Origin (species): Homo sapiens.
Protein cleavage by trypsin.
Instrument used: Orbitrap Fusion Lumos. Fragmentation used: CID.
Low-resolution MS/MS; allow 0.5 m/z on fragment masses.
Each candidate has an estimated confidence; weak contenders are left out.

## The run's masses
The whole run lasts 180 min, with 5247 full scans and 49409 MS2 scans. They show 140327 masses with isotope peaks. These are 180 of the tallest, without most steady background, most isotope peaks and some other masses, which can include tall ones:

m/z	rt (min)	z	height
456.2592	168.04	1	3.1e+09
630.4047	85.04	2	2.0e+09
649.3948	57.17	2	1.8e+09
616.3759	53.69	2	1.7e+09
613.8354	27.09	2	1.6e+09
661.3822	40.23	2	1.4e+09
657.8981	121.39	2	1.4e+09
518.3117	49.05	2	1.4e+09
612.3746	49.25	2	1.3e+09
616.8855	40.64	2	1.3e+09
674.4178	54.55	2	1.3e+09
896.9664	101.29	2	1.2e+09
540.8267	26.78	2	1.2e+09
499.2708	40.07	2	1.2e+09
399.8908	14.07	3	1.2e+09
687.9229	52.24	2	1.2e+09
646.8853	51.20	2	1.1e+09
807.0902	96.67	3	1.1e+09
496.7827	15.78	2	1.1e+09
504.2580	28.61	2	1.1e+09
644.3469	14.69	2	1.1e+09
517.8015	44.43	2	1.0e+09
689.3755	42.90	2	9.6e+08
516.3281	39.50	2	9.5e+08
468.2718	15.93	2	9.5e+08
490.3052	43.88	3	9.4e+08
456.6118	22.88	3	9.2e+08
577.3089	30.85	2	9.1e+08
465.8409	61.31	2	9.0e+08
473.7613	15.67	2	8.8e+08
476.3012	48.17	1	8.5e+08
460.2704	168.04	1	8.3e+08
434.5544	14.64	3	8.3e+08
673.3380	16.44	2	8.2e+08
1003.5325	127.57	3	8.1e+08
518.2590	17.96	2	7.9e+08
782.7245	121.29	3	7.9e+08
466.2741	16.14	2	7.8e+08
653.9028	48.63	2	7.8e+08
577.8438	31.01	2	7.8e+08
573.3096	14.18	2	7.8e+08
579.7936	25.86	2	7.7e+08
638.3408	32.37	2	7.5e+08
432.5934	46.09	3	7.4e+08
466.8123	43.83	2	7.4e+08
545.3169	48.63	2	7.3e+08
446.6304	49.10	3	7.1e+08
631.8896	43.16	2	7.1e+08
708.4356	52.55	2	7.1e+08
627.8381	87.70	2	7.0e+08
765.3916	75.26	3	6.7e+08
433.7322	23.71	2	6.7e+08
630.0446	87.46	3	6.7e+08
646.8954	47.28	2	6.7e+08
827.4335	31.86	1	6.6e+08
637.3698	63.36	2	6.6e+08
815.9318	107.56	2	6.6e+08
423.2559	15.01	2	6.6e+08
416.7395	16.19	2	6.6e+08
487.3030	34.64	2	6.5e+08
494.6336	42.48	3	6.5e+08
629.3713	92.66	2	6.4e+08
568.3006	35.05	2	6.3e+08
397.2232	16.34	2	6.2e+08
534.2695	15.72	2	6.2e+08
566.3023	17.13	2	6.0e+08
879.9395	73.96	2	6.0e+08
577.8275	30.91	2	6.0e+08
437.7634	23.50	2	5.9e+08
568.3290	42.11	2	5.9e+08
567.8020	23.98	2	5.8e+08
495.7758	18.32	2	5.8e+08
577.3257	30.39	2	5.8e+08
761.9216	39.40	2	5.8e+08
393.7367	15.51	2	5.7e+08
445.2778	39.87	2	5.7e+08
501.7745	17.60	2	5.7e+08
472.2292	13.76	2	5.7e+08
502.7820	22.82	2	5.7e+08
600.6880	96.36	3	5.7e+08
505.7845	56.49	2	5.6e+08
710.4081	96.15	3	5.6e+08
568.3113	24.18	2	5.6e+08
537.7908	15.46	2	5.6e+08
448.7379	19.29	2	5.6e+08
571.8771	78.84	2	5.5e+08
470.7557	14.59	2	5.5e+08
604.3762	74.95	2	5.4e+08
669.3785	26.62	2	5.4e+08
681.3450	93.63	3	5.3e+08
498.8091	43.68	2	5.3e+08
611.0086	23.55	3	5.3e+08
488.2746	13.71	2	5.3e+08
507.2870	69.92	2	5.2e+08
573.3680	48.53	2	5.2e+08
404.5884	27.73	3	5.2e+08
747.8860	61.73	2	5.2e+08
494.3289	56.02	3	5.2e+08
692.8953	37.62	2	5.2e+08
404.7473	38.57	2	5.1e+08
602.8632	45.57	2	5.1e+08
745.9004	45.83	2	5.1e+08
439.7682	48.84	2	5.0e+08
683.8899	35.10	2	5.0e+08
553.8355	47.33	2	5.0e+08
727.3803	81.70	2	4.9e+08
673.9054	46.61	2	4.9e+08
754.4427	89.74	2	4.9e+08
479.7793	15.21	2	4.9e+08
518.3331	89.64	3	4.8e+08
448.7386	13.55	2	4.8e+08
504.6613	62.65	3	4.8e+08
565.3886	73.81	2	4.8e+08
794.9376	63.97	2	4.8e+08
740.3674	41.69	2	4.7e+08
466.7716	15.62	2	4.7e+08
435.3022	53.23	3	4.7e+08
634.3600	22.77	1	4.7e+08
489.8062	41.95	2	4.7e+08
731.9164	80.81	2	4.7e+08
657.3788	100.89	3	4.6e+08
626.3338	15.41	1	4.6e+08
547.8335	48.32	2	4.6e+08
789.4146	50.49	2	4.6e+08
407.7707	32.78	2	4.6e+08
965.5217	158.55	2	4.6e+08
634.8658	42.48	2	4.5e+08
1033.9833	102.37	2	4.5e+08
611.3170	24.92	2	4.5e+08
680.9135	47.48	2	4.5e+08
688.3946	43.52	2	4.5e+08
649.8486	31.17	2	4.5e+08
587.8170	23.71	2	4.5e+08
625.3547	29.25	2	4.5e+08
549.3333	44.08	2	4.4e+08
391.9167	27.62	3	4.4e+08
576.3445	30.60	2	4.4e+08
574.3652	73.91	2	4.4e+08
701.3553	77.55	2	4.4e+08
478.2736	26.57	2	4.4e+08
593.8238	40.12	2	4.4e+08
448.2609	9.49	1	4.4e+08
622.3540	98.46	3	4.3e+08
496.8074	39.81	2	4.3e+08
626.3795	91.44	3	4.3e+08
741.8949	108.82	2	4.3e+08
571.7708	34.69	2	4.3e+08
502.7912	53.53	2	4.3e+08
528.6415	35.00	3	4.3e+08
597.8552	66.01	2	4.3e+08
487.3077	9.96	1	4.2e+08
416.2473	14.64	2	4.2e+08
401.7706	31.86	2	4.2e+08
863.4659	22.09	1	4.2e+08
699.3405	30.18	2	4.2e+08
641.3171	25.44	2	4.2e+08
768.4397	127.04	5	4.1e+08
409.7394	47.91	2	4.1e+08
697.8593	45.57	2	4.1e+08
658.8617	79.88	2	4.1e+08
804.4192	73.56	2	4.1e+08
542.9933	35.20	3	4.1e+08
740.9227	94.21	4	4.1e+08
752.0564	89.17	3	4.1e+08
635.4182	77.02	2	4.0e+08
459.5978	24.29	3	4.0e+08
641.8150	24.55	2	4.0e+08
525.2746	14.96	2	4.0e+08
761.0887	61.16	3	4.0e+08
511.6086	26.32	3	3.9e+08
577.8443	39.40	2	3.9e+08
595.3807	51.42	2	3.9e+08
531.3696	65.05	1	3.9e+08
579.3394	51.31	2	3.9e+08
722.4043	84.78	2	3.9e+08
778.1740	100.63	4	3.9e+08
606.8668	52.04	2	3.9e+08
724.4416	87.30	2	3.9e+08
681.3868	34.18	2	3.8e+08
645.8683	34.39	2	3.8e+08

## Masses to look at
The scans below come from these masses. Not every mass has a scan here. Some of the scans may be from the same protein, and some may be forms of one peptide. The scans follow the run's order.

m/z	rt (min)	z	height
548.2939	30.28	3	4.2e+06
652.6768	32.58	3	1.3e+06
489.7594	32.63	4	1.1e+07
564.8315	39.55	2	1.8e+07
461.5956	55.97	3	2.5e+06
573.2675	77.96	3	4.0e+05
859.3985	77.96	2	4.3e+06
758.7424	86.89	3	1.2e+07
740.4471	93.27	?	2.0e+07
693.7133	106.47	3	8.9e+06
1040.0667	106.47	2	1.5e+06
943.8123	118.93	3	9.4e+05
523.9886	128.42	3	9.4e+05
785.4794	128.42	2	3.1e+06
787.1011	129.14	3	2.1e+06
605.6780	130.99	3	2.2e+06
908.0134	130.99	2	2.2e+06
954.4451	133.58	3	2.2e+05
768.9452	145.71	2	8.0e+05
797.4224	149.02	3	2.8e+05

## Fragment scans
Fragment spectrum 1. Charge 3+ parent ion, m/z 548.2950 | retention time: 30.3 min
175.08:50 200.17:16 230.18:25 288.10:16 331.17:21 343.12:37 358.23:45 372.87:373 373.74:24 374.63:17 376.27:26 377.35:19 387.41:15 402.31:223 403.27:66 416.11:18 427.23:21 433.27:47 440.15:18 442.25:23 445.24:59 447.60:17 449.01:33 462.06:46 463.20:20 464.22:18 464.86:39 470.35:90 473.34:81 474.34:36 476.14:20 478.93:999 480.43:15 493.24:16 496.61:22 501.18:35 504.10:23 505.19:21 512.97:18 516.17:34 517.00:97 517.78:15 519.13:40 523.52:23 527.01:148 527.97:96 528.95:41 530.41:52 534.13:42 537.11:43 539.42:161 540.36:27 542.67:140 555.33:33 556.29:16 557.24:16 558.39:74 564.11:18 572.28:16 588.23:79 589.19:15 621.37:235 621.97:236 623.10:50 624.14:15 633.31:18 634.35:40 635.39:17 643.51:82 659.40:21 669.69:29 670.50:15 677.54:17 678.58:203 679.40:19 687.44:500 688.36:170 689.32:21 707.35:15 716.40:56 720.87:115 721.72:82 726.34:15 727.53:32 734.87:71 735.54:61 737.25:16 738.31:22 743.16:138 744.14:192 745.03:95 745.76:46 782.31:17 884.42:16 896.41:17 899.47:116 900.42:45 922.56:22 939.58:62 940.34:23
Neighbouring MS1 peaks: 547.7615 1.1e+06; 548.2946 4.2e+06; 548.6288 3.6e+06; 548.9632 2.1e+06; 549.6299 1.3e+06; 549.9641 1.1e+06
Candidate peptides:
- [TMT6plex]-QSIEPDRADNIR (99%)
Annotation: 175.08 [y1 +R] | 402.31 [y3 +NI] | 588.23 [y5 +AD] | 372.87 [y6 2+ +R] | 478.93 [y8 2+ +PD] | 643.51 [y11 2+ +SIE] | 358.23 [b1 +[TMT6plex]-Q] | 445.24 [b2 +S] | 558.39 [b3 +I] | 687.44 [b4 +E] | 899.47 [b6 +PD] | 621.37 [b9 2+ +RAD] | 678.58 [b10 2+ +N] | 734.87 [b11 2+ +I] | 427.23 [b2-H2O] | 530.41 [a3] | 542.67 [prec-H2O 3+] | 403.27 [y3 isotope] | 589.19 [y5 isotope] | 688.36 [b4 isotope] | 900.42 [b6 isotope]

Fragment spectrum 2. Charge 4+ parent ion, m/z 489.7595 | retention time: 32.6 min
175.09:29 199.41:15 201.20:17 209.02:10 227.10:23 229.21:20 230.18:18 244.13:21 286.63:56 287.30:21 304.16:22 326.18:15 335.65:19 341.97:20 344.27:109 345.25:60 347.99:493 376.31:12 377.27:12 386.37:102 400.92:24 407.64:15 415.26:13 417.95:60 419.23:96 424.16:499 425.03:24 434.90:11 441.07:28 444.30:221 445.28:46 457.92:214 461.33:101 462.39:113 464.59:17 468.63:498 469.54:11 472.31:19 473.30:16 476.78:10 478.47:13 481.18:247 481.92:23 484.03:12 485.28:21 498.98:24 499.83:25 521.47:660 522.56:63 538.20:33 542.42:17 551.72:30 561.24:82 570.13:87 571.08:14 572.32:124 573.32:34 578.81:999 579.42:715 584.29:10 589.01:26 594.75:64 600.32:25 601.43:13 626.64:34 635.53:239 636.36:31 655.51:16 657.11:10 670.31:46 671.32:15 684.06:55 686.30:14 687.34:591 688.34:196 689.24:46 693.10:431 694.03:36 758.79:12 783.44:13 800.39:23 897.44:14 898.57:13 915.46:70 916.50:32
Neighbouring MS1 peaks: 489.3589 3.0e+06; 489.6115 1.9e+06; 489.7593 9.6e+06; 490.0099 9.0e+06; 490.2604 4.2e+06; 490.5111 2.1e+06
Candidate peptides:
- [TMT6plex]-DVQDLDGGK[TMT6plex]EHER (99%)
Annotation: 175.09 [y1 +R] | 304.16 [y2 +E] | 521.47 [y7 2+] | 347.99 [y7 3+] | 578.81 [y8 2+ +D] | 386.37 [y8 3+] | 635.53 [y9 2+ +L] | 693.10 [y10 2+ +D] | 462.39 [y10 3+] | 444.30 [b2 +[TMT6plex]-DV] | 572.32 [b3 +Q] | 687.34 [b4 +D] | 344.27 [b4 2+] | 800.39 [b5 +L] | 915.46 [b6 +D] | 670.31 [b4-NH3] | 424.16 [y9 3+ or y3-NH3] | 570.13 [y4 or y8-H2O 2+] | 445.28 [b2 isotope] | 573.32 [b3 isotope] | 671.32 [b4-NH3 isotope] | 688.34 [b4 isotope] | 916.50 [b6 isotope]

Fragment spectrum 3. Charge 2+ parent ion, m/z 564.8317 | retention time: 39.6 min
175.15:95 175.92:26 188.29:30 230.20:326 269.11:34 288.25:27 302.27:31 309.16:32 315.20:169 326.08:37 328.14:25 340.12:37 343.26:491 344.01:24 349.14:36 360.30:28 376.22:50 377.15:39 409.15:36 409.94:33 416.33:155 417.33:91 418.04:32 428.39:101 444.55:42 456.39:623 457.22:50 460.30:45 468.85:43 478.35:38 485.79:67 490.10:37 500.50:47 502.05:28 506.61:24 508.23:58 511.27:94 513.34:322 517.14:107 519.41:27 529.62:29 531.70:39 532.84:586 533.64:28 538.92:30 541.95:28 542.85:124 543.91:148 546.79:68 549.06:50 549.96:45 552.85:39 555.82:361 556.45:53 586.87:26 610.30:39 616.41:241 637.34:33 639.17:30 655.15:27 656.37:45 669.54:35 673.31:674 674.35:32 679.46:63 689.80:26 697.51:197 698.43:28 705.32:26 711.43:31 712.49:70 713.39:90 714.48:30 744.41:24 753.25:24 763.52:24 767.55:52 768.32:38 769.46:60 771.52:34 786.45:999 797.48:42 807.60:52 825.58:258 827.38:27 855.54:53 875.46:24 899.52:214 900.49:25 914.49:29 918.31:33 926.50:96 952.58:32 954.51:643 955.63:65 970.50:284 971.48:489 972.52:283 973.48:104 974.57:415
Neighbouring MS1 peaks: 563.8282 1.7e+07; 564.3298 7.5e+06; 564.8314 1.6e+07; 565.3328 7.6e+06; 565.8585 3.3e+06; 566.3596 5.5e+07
Candidate peptides:
- [TMT6plex]-LLGPSQER (99%)
Annotation: 175.15 [y1 +R] | 616.41 [y5] | 673.31 [y6 +G] | 786.45 [y7 +L] | 343.26 [b1 +[TMT6plex]-L] | 456.39 [b2 +L] | 513.34 [b3 +G] | 697.51 [b5 +PS] | 825.58 [b6 +Q] | 954.51 [b7 +E] | 656.37 [y6-NH3] | 769.46 [y7-NH3] | 679.46 [b5-H2O] | 807.60 [b6-H2O] | 315.20 [a1] | 428.39 [a2] | 555.82 [prec-H2O 2+] | 457.22 [b2 isotope] | 674.35 [y6 isotope] | 698.43 [b5 isotope] | 955.63 [b7 isotope]

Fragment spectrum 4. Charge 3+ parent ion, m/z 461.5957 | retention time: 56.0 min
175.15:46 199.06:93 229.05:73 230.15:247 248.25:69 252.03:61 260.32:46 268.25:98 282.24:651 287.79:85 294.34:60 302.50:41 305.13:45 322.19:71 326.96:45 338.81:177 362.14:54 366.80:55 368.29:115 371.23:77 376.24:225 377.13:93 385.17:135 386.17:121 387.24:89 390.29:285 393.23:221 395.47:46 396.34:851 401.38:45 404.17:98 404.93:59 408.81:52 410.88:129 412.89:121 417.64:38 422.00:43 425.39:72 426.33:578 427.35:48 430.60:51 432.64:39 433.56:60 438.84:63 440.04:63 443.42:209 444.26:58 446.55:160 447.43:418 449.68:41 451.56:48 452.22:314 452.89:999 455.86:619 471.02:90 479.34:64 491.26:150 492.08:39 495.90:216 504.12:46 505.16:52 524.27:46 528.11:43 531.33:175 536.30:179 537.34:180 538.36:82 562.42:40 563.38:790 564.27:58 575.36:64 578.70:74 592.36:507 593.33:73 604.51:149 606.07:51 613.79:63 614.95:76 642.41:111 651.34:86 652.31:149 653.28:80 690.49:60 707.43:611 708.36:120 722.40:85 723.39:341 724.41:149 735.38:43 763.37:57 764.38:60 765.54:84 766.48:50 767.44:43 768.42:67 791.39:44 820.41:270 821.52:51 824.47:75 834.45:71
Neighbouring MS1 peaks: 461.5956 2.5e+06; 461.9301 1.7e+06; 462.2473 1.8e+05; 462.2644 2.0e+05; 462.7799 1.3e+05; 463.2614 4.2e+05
Candidate peptides:
- [TMT6plex]-PVHLDQAAFR (99%)
Annotation: 175.15 [y1 +R] | 322.19 [y2 +F] | 393.23 [y3 +A] | 592.36 [y5 +QA] | 707.43 [y6 +D] | 820.41 [y7 +L] | 410.88 [y7 2+] | 426.33 [b2 +[TMT6plex]-PV] | 563.38 [b3 +H] | 282.24 [b3 2+] | 338.81 [b4 2+ +L] | 396.34 [b5 2+ +D] | 495.90 [b7 2+ +QA] | 531.33 [b8 2+ +A] | 376.24 [y3-NH3] | 455.86 [prec-H2O 3+] | 427.35 [b2 isotope] | 564.27 [b3 isotope] | 593.33 [y5 isotope] | 708.36 [y6 isotope] | 821.52 [y7 isotope]

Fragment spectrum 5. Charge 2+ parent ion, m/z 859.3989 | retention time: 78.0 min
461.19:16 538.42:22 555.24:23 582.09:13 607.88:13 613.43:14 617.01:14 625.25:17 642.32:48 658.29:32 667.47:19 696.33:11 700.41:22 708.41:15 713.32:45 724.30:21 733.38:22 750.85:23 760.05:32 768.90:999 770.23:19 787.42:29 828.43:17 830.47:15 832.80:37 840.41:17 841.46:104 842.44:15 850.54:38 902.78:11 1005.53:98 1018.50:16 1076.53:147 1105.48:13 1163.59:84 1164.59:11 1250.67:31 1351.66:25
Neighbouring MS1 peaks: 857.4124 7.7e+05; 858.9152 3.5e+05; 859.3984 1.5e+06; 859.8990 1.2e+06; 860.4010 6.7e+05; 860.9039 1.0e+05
Candidate peptides:
- [TMT6plex]-GYYSSAFASSTNAY (99%)
Annotation: 555.24 [y5] | 642.32 [y6 +S] | 713.32 [y7 +A] | 700.41 [b4] | 787.42 [b5 +S] | 1005.53 [b7 +AF] | 1076.53 [b8 +A] | 1163.59 [b9 +S] | 1250.67 [b10 +S] | 1351.66 [b11 +T] | 840.41 [b6-H2O] | 841.46 [b6-NH3] | 850.54 [prec-H2O 2+] | 1164.59 [b9 isotope]

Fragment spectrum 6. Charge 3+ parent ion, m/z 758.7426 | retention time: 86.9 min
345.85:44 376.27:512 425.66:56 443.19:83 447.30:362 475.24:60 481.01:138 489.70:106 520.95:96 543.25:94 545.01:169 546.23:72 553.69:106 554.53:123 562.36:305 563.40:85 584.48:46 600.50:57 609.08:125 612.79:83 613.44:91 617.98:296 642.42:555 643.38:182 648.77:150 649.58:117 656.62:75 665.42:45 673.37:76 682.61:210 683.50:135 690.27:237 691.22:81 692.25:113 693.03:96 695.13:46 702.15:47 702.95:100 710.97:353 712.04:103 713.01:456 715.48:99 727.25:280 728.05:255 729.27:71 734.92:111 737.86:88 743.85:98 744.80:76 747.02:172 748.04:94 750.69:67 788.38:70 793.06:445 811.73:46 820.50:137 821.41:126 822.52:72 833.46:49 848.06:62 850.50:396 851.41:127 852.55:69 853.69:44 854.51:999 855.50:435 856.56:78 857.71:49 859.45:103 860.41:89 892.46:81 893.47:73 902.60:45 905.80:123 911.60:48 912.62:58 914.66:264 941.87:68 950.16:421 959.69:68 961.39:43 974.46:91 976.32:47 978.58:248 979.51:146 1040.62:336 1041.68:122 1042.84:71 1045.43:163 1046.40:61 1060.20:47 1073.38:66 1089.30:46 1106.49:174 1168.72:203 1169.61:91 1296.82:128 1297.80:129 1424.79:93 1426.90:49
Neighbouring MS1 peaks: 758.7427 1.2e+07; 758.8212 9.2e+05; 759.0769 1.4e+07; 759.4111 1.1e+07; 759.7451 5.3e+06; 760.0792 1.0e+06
Candidate peptides:
- [TMT6plex]-LAEVLVGEQQQC[Carbamidomethyl]QDAK[TMT6plex] (99%)
Annotation: 376.27 [y1 +K[TMT6plex]] | 447.30 [y2 +A] | 562.36 [y3 +D] | 690.27 [y4 +Q] | 345.85 [y4 2+] | 850.50 [y5 +C[Carbamidomethyl]] | 978.58 [y6 +Q] | 1106.49 [y7 +Q] | 617.98 [y8 2+ +Q] | 682.61 [y9 2+ +E] | 710.97 [y10 2+ +G] | 543.25 [b3 +[TMT6plex]-LAE] | 642.42 [b4 +V] | 854.51 [b6 +LV] | 911.60 [b7 +G] | 1040.62 [b8 +E] | 520.95 [b8 2+] | 1168.72 [b9 +Q] | 1296.82 [b10 +Q] | 648.77 [b10 2+] | 1424.79 [b11 +Q] | 713.01 [b11 2+] | 793.06 [b12 2+ +C[Carbamidomethyl]] | 914.66 [b14 2+ +QD] | 950.16 [b15 2+ +A] | 833.46 [y5-NH3] | 848.06 [b13-H2O 2+] | 563.40 [y3 isotope] | 643.38 [b4 isotope] | 691.22 [y4 isotope] | 851.41 [y5 isotope] | 855.50 [b6 isotope] | 979.51 [y6 isotope] | 1041.68 [b8 isotope] | 1169.61 [b9 isotope] | 1297.80 [b10 isotope]

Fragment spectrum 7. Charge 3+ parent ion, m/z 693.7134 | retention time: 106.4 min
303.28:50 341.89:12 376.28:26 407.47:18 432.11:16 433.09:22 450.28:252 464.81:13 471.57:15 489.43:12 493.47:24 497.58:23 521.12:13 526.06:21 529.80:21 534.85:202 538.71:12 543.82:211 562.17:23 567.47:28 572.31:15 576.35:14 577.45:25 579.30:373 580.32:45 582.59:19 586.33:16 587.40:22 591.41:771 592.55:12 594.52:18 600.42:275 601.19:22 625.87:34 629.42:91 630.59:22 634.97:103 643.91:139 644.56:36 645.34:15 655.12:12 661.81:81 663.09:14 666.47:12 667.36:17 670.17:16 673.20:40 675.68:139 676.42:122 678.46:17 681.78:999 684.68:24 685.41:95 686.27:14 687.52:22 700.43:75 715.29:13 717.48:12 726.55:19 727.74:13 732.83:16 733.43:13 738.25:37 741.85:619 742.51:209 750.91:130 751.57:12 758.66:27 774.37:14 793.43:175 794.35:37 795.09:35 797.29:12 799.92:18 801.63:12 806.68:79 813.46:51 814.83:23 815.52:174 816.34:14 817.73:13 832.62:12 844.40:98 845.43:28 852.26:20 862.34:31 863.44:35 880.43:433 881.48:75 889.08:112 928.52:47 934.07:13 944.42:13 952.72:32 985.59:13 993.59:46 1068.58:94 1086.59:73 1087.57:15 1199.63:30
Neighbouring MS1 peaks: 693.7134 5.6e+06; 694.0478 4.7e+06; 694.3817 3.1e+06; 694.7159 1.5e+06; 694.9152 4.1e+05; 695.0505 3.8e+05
Candidate peptides:
- [TMT6plex]-QLTQIDGTLSTIEFQR (99%)
Annotation: 303.28 [y2 +QR] | 450.28 [y3 +F] | 579.30 [y4 +E] | 793.43 [y6 +TI] | 880.43 [y7 +S] | 993.59 [y8 +L] | 700.43 [b4] | 813.46 [b5 +I] | 928.52 [b6 +D] | 1086.59 [b8 +GT] | 543.82 [b8 2+] | 1199.63 [b9 +L] | 600.42 [b9 2+] | 643.91 [b10 2+ +S] | 750.91 [b12 2+ +TI] | 815.52 [b13 2+ +E] | 889.08 [b14 2+ +F] | 863.44 [y7-NH3] | 1068.58 [b8-H2O] | 534.85 [b8-H2O 2+] | 591.41 [b9-H2O 2+] | 634.97 [b10-H2O 2+] | 685.41 [b11-H2O 2+] | 741.85 [b12-H2O 2+] | 580.32 [y4 isotope] | 794.35 [y6 isotope] | 881.48 [y7 isotope] | 1087.57 [b8 isotope]

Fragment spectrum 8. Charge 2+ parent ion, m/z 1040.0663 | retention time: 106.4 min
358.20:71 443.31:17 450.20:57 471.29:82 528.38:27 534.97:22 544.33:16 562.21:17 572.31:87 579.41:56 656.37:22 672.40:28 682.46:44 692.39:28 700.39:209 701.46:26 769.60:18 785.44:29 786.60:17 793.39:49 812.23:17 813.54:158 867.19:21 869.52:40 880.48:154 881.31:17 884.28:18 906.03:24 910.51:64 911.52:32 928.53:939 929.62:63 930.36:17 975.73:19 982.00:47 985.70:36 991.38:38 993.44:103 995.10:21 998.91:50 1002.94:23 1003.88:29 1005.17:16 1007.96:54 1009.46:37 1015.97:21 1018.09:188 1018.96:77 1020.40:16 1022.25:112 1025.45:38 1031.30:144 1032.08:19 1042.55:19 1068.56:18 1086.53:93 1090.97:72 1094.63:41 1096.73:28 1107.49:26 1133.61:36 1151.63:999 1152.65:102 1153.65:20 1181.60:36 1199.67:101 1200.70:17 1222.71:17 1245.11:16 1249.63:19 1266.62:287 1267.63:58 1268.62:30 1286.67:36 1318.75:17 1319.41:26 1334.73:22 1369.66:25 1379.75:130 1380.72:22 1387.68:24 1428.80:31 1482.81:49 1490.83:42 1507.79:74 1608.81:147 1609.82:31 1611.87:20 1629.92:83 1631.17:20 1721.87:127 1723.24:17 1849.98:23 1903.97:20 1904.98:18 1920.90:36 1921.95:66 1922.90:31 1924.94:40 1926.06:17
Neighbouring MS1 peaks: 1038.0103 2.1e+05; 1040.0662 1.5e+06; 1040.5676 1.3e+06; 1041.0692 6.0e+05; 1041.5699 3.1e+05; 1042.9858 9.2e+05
The same neutral mass as scan 7, in a different charge state and at about the same time. The peaks in common include scan 7's b6, b8, b9, y3, y4, y6, y7 and y8.
Candidate peptides:
- [TMT6plex]-QLTQIDGTLSTIEFQR (99%)
Annotation: 450.20 [y3 +FQR] | 579.41 [y4 +E] | 692.39 [y5 +I] | 793.39 [y6 +T] | 880.48 [y7 +S] | 993.44 [y8 +L] | 1094.63 [y9 +T] | 1151.63 [y10 +G] | 1266.62 [y11 +D] | 1379.75 [y12 +I] | 1507.79 [y13 +Q] | 1608.81 [y14 +T] | 1721.87 [y15 +L] | 358.20 [b1 +[TMT6plex]-Q] | 471.29 [b2 +L] | 572.31 [b3 +T] | 700.39 [b4 +Q] | 813.54 [b5 +I] | 928.53 [b6 +D] | 1086.53 [b8 +GT] | 1199.67 [b9 +L] | 1286.67 [b10 +S] | 1387.68 [b11 +T] | 1629.92 [b13 +IE] | 1133.61 [y10-H2O] | 1490.83 [y13-NH3] | 682.46 [b4-H2O] | 910.51 [b6-H2O] | 1068.56 [b8-H2O] | 1181.60 [b9-H2O] | 1369.66 [b11-H2O] | 1482.81 [b12-H2O] | 1611.87 [b13-H2O] | 443.31 [a2] | 544.33 [a3] | 672.40 [a4] | 785.44 [a5] | 1031.30 [prec-H2O 2+] | 701.46 [b4 isotope] | 881.31 [y7 isotope] | 929.62 [b6 isotope] | 1152.65 [y10 isotope] | 1200.70 [b9 isotope] | 1267.63 [y11 isotope] | 1380.72 [y12 isotope] | 1609.82 [y14 isotope]

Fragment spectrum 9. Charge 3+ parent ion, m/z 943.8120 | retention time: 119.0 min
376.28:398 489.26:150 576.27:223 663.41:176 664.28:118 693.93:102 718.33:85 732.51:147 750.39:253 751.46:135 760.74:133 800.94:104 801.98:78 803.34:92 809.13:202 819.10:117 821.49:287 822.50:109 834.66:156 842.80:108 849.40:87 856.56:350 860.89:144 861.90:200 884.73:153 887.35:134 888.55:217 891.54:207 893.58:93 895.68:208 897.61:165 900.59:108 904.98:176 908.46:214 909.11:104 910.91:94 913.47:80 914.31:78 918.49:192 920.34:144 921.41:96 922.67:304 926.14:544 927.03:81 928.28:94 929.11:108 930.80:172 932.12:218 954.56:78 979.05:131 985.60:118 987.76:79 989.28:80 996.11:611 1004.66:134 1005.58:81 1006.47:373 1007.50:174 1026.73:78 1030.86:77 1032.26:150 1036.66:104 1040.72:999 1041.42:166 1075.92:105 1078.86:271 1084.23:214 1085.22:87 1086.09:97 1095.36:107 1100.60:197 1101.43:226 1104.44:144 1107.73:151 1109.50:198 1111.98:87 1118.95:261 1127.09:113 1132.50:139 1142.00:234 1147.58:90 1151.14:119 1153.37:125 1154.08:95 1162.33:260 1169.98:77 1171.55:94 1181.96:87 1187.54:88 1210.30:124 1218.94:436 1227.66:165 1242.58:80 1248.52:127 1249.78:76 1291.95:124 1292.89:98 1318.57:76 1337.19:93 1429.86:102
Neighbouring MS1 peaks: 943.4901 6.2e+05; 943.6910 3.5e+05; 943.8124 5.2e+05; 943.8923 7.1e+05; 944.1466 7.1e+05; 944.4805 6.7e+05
Candidate peptides:
- [TMT6plex]-AFSENLDPEDSC[Carbamidomethyl]LTSLASSSLK[TMT6plex] (99%)
Annotation: 376.28 [y1 +K[TMT6plex]] | 489.26 [y2 +L] | 663.41 [y4 +SS] | 821.49 [y6 +AS] | 1026.73 [y17 2+] | 891.54 [b6] | 1006.47 [b7 +D] | 904.98 [b14 2+] | 1040.72 [b17 2+ +SLA] | 1227.66 [b21 2+] | 996.11 [b16-H2O 2+] | 750.39 [y5 or a5] | 822.50 [y6 isotope] | 1007.50 [b7 isotope]

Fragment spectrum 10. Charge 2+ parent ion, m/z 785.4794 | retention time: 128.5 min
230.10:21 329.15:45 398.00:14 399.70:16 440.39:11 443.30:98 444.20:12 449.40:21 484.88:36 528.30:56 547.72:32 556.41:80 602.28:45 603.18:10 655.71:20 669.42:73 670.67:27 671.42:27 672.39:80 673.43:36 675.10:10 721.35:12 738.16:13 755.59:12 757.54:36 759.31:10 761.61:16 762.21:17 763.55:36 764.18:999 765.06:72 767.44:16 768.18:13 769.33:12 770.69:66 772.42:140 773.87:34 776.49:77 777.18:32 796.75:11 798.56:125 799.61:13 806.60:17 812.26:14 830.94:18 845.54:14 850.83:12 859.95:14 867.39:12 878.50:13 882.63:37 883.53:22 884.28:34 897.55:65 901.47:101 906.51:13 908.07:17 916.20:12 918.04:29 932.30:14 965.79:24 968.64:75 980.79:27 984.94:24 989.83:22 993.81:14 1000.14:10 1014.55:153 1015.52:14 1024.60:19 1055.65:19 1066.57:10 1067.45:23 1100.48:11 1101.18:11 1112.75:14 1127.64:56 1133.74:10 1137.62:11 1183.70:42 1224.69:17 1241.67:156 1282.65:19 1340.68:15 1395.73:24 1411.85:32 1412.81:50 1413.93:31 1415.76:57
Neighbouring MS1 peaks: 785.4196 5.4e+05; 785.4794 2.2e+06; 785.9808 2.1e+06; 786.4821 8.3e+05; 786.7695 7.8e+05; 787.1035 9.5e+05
Candidate peptides:
- [TMT6plex]-VNILEVASGAVLR (99%)
Annotation: 602.28 [y6] | 772.42 [y8 +VA] | 901.47 [y9 +E] | 1014.55 [y10 +L] | 1127.64 [y11 +I] | 1241.67 [y12 +N] | 329.15 [b1 +[TMT6plex]-V] | 443.30 [b2 +N] | 556.41 [b3 +I] | 669.42 [b4 +L] | 798.56 [b5 +E] | 897.55 [b6 +V] | 968.64 [b7 +A] | 1183.70 [b10 +SGA] | 1395.73 [b12 +VL] | 528.30 [a3] | 776.49 [prec-H2O 2+] | 444.20 [b2 isotope] | 603.18 [y6 isotope] | 799.61 [b5 isotope] | 1015.52 [y10 isotope]

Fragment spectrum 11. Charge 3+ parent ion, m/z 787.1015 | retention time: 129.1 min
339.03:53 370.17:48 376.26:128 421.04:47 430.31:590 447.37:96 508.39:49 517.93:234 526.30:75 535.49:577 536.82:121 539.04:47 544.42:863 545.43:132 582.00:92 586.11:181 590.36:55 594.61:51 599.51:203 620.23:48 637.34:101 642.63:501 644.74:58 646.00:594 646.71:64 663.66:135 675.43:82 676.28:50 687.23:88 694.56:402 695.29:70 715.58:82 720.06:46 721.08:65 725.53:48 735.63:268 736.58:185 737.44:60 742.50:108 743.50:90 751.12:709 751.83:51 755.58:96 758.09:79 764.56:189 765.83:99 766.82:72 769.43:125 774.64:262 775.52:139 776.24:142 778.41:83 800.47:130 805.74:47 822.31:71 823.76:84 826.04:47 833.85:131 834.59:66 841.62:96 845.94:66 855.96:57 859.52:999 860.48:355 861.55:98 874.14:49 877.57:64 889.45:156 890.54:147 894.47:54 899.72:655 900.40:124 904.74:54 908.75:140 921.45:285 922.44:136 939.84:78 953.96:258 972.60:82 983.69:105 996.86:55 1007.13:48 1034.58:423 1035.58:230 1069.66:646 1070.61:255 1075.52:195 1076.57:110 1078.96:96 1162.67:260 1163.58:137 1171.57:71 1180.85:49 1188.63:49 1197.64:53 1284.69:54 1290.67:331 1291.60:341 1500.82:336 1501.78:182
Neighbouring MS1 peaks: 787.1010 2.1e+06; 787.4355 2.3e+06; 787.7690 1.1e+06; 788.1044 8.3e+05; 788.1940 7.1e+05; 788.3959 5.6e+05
Candidate peptides:
- [TMT6plex]-WFGSDVLQQPLPSMPAK[TMT6plex] (99%)
Annotation: 376.26 [y1 +K[TMT6plex]] | 447.37 [y2 +A] | 544.42 [y3 +P] | 675.43 [y4 +M] | 859.52 [y6 +PS] | 972.60 [y7 +L] | 1069.66 [y8 +P] | 535.49 [y8 2+] | 1197.64 [y9 +Q] | 599.51 [y9 2+] | 663.66 [y10 2+ +Q] | 720.06 [y11 2+ +L] | 769.43 [y12 2+ +V] | 620.23 [b3 +[TMT6plex]-WFG] | 822.31 [b5 +SD] | 921.45 [b6 +V] | 1034.58 [b7 +L] | 517.93 [b7 2+] | 1162.67 [b8 +Q] | 582.00 [b8 2+] | 1290.67 [b9 +Q] | 646.00 [b9 2+] | 694.56 [b10 2+ +P] | 1500.82 [b11 +L] | 751.12 [b11 2+] | 908.75 [b14 2+ +PSM] | 590.36 [y9-H2O 2+] | 983.69 [b16-H2O 2+] | 430.31 [y6 2+ or y2-NH3] | 545.43 [y3 isotope] | 860.48 [y6 isotope] | 922.44 [b6 isotope] | 1035.58 [b7 isotope] | 1070.61 [y8 isotope] | 1163.58 [b8 isotope] | 1501.78 [b11 isotope]

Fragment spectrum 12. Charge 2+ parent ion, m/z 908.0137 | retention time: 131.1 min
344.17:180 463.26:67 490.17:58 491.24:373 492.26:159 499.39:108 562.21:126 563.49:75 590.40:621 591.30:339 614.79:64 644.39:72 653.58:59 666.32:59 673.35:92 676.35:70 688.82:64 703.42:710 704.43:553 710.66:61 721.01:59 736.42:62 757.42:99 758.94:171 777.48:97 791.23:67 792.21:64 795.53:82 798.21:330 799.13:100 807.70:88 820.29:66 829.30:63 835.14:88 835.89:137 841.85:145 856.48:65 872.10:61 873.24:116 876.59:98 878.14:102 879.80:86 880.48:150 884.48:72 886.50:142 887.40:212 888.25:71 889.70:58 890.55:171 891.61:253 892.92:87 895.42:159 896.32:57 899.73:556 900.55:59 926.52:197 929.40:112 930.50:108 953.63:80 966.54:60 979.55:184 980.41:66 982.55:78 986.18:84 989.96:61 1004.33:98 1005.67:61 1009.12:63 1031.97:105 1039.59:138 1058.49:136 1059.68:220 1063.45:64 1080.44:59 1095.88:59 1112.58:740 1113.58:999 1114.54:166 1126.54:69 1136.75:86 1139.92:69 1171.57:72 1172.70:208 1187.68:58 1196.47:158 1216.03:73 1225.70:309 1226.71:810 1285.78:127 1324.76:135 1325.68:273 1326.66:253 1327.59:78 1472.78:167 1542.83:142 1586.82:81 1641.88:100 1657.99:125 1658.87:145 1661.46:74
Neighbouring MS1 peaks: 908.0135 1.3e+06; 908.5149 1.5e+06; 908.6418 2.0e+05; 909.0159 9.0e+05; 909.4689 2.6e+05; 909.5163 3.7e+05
Candidate peptides:
- [TMT6plex]-NFVLPEEIIQEVR (99%)
Annotation: 644.39 [y5] | 757.42 [y6 +I] | 886.50 [y7 +E] | 1112.58 [y9 +PE] | 1225.70 [y10 +L] | 1324.76 [y11 +V] | 736.42 [y12 2+ +F] | 344.17 [b1 +[TMT6plex]-N] | 491.24 [b2 +F] | 590.40 [b3 +V] | 703.42 [b4 +L] | 929.40 [b6 +PE] | 1058.49 [b7 +E] | 1171.57 [b8 +I] | 499.39 [y8-H2O 2+] | 463.26 [a2] | 562.21 [a3] | 492.26 [b2 isotope]

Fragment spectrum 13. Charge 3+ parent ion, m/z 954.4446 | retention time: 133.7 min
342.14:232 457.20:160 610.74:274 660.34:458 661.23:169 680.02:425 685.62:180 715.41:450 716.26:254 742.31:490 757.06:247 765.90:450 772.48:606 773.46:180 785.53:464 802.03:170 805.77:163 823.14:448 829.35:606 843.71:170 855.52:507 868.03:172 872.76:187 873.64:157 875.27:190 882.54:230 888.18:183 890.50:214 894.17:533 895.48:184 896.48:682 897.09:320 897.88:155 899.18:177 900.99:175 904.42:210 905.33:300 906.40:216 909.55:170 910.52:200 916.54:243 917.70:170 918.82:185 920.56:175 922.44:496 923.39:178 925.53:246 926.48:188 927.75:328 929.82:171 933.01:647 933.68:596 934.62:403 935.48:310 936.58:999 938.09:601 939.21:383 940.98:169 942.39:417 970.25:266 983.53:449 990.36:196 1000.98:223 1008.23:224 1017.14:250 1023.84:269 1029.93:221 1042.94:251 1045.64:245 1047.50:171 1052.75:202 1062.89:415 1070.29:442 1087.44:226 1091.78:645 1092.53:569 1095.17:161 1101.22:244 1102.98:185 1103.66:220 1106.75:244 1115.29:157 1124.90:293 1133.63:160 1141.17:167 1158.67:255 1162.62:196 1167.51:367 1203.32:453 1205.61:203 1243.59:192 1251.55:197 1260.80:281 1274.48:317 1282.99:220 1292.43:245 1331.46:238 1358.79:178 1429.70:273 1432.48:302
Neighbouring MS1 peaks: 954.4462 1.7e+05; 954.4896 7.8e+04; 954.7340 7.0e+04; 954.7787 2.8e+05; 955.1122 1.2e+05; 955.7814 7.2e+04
Candidate peptides:
- [TMT6plex]-SPQSLLQDM[Oxidation]LATGGFLQGDEADC[Carbamidomethyl]Y (90%)
Annotation: 342.14 [y2 +C[Carbamidomethyl]Y] | 457.20 [y3 +D] | 772.48 [y6 +DEA] | 829.35 [y7 +G] | 1070.29 [y9 +LQ] | 1274.48 [y11 +GF] | 1331.46 [y12 +G] | 1432.48 [y13 +T] | 742.31 [b5] | 855.52 [b6 +L] | 983.53 [b7 +Q] | 1358.79 [b10 +DM[Oxidation]L] | 1429.70 [b11 +A] | 765.90 [b12 2+ +T] | 823.14 [b14 2+ +GG] | 896.48 [b15 2+ +F] | 1017.14 [b17 2+ +LQ] | 1045.64 [b18 2+ +G] | 1102.98 [b19 2+ +D] | 1167.51 [b20 2+ +E] | 1203.32 [b21 2+ +A] | 1260.80 [b22 2+ +D] | 757.06 [b12-H2O 2+] | 785.53 [b13-H2O 2+] | 1008.23 [b17-H2O 2+] | 1158.67 [b20-H2O 2+] | 773.46 [y6 isotope]

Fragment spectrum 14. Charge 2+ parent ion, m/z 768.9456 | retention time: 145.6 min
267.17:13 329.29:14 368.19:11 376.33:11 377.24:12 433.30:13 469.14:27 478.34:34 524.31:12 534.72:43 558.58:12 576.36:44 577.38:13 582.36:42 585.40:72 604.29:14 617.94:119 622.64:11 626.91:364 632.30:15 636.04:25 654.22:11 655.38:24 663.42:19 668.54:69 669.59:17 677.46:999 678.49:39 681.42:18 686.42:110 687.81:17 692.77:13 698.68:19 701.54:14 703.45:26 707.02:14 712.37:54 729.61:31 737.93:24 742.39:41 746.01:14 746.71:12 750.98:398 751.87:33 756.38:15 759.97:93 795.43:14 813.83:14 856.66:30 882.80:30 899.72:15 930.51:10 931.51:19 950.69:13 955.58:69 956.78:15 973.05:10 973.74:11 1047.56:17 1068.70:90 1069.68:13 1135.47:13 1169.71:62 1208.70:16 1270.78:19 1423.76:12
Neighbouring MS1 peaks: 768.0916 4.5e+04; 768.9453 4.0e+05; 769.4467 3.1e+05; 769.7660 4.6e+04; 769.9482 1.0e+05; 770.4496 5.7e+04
Candidate peptides:
- [TMT6plex]-VTQALNVLTTTF (90%)
Annotation: 469.14 [y4] | 582.36 [y5 +L] | 742.39 [b5] | 856.66 [b6 +N] | 955.58 [b7 +V] | 1068.70 [b8 +L] | 1169.71 [b9 +T] | 759.97 [prec-H2O 2+] | 956.78 [b7 isotope] | 1069.68 [b8 isotope]

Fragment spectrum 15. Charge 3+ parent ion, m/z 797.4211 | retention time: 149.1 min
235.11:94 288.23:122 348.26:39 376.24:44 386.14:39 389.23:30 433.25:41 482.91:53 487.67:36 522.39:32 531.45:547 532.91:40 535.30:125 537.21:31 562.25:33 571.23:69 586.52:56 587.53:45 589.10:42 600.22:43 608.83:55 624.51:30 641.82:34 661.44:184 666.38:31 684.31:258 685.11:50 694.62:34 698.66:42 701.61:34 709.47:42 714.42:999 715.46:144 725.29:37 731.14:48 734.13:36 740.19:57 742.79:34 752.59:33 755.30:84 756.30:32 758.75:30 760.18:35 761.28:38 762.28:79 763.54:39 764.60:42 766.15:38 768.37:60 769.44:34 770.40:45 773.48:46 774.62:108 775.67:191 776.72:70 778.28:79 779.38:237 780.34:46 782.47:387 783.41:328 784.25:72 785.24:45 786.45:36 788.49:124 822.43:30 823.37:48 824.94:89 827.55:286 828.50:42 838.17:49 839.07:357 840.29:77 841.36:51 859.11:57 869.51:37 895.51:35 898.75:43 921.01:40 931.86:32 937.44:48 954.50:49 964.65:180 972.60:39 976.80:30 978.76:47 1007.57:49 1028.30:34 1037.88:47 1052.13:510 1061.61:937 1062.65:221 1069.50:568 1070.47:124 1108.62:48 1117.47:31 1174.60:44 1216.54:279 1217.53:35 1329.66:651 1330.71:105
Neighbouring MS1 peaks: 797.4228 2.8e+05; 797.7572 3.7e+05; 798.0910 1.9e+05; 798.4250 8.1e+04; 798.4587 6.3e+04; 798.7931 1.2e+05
Candidate peptides:
- [TMT6plex]-C[Carbamidomethyl]FFVGNDFLPHLPSLEIR (99%)
Annotation: 288.23 [y2 +IR] | 714.42 [y6] | 827.55 [y7 +L] | 964.65 [y8 +H] | 1061.61 [y9 +P] | 531.45 [y9 2+] | 1174.60 [y10 +L] | 661.44 [y11 2+ +F] | 537.21 [b2 +[TMT6plex]-C[Carbamidomethyl]F] | 684.31 [b3 +F] | 954.50 [b6 +VGN] | 1069.50 [b7 +D] | 535.30 [b7 2+] | 1216.54 [b8 +F] | 1329.66 [b9 +L] | 782.47 [b11 2+ +PH] | 839.07 [b12 2+ +L] | 1052.13 [b16 2+] | 1108.62 [b17 2+ +I] | 822.43 [b5-H2O] | 937.44 [b6-NH3] | 685.11 [b3 isotope] | 715.46 [y6 isotope] | 828.50 [y7 isotope] | 1062.65 [y9 isotope] | 1070.47 [b7 isotope] | 1217.53 [b8 isotope] | 1330.71 [b9 isotope]

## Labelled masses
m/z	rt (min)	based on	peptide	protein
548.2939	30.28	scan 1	[TMT6plex]-QSIEPDRADNIR	MAP9
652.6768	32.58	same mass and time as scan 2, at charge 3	[TMT6plex]-DVQDLDGGK[TMT6plex]EHER	RUFY1
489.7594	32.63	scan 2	[TMT6plex]-DVQDLDGGK[TMT6plex]EHER	RUFY1
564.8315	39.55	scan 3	[TMT6plex]-LLGPSQER	HAUS4
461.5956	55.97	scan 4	[TMT6plex]-PVHLDQAAFR	XRN2
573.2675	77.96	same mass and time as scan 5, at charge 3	[TMT6plex]-GYYSSAFASSTNAY	USP47
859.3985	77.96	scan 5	[TMT6plex]-GYYSSAFASSTNAY	USP47
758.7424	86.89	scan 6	[TMT6plex]-LAEVLVGEQQQC[Carbamidomethyl]QDAK[TMT6plex]	HAUS4
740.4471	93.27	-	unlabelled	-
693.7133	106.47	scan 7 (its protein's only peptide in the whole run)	[TMT6plex]-QLTQIDGTLSTIEFQR	CHMP4C (rests on one peptide)
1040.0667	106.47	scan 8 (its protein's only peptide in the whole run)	[TMT6plex]-QLTQIDGTLSTIEFQR	CHMP4C (rests on one peptide)
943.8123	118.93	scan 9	[TMT6plex]-AFSENLDPEDSC[Carbamidomethyl]LTSLASSSLK[TMT6plex]	MAP9
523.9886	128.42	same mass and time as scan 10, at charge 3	[TMT6plex]-VNILEVASGAVLR	TBL3
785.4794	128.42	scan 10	[TMT6plex]-VNILEVASGAVLR	TBL3
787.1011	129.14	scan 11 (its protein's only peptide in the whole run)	[TMT6plex]-WFGSDVLQQPLPSMPAK[TMT6plex]	EIF4ENIF1 (rests on one peptide)
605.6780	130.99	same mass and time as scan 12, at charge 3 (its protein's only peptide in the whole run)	[TMT6plex]-NFVLPEEIIQEVR	MRGBP (rests on one peptide)
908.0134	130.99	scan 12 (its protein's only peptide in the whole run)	[TMT6plex]-NFVLPEEIIQEVR	MRGBP (rests on one peptide)
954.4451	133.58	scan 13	[TMT6plex]-SPQSLLQDM[Oxidation]LATGGFLQGDEADC[Carbamidomethyl]Y	BRAT1
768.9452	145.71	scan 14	[TMT6plex]-VTQALNVLTTTF	BRAT1
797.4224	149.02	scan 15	[TMT6plex]-C[Carbamidomethyl]FFVGNDFLPHLPSLEIR	XRN2

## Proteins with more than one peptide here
- Scans 1 and 9: 2 peptides of Microtubule-associated protein 9 (MAP9, Q49MG5). These scans cover residues 228-249 and 414-425 of its 647 residues.
- Scans 3 and 6: 2 peptides of HAUS augmin-like complex subunit 4 (HAUS4, Q9H6D7). These scans cover residues 127-134 and 202-217 of its 363 residues.
- Scans 4 and 15: 2 peptides of 5'-3' exoribonuclease 2 (XRN2, Q9H0D6). These scans cover residues 339-356 and 807-816 of its 950 residues.
- Scans 13 and 14: 2 peptides of Integrator complex assembly factor BRAT1 (BRAT1, Q6PJG6). These scans cover residues 214-225 and 798-821 of its 821 residues.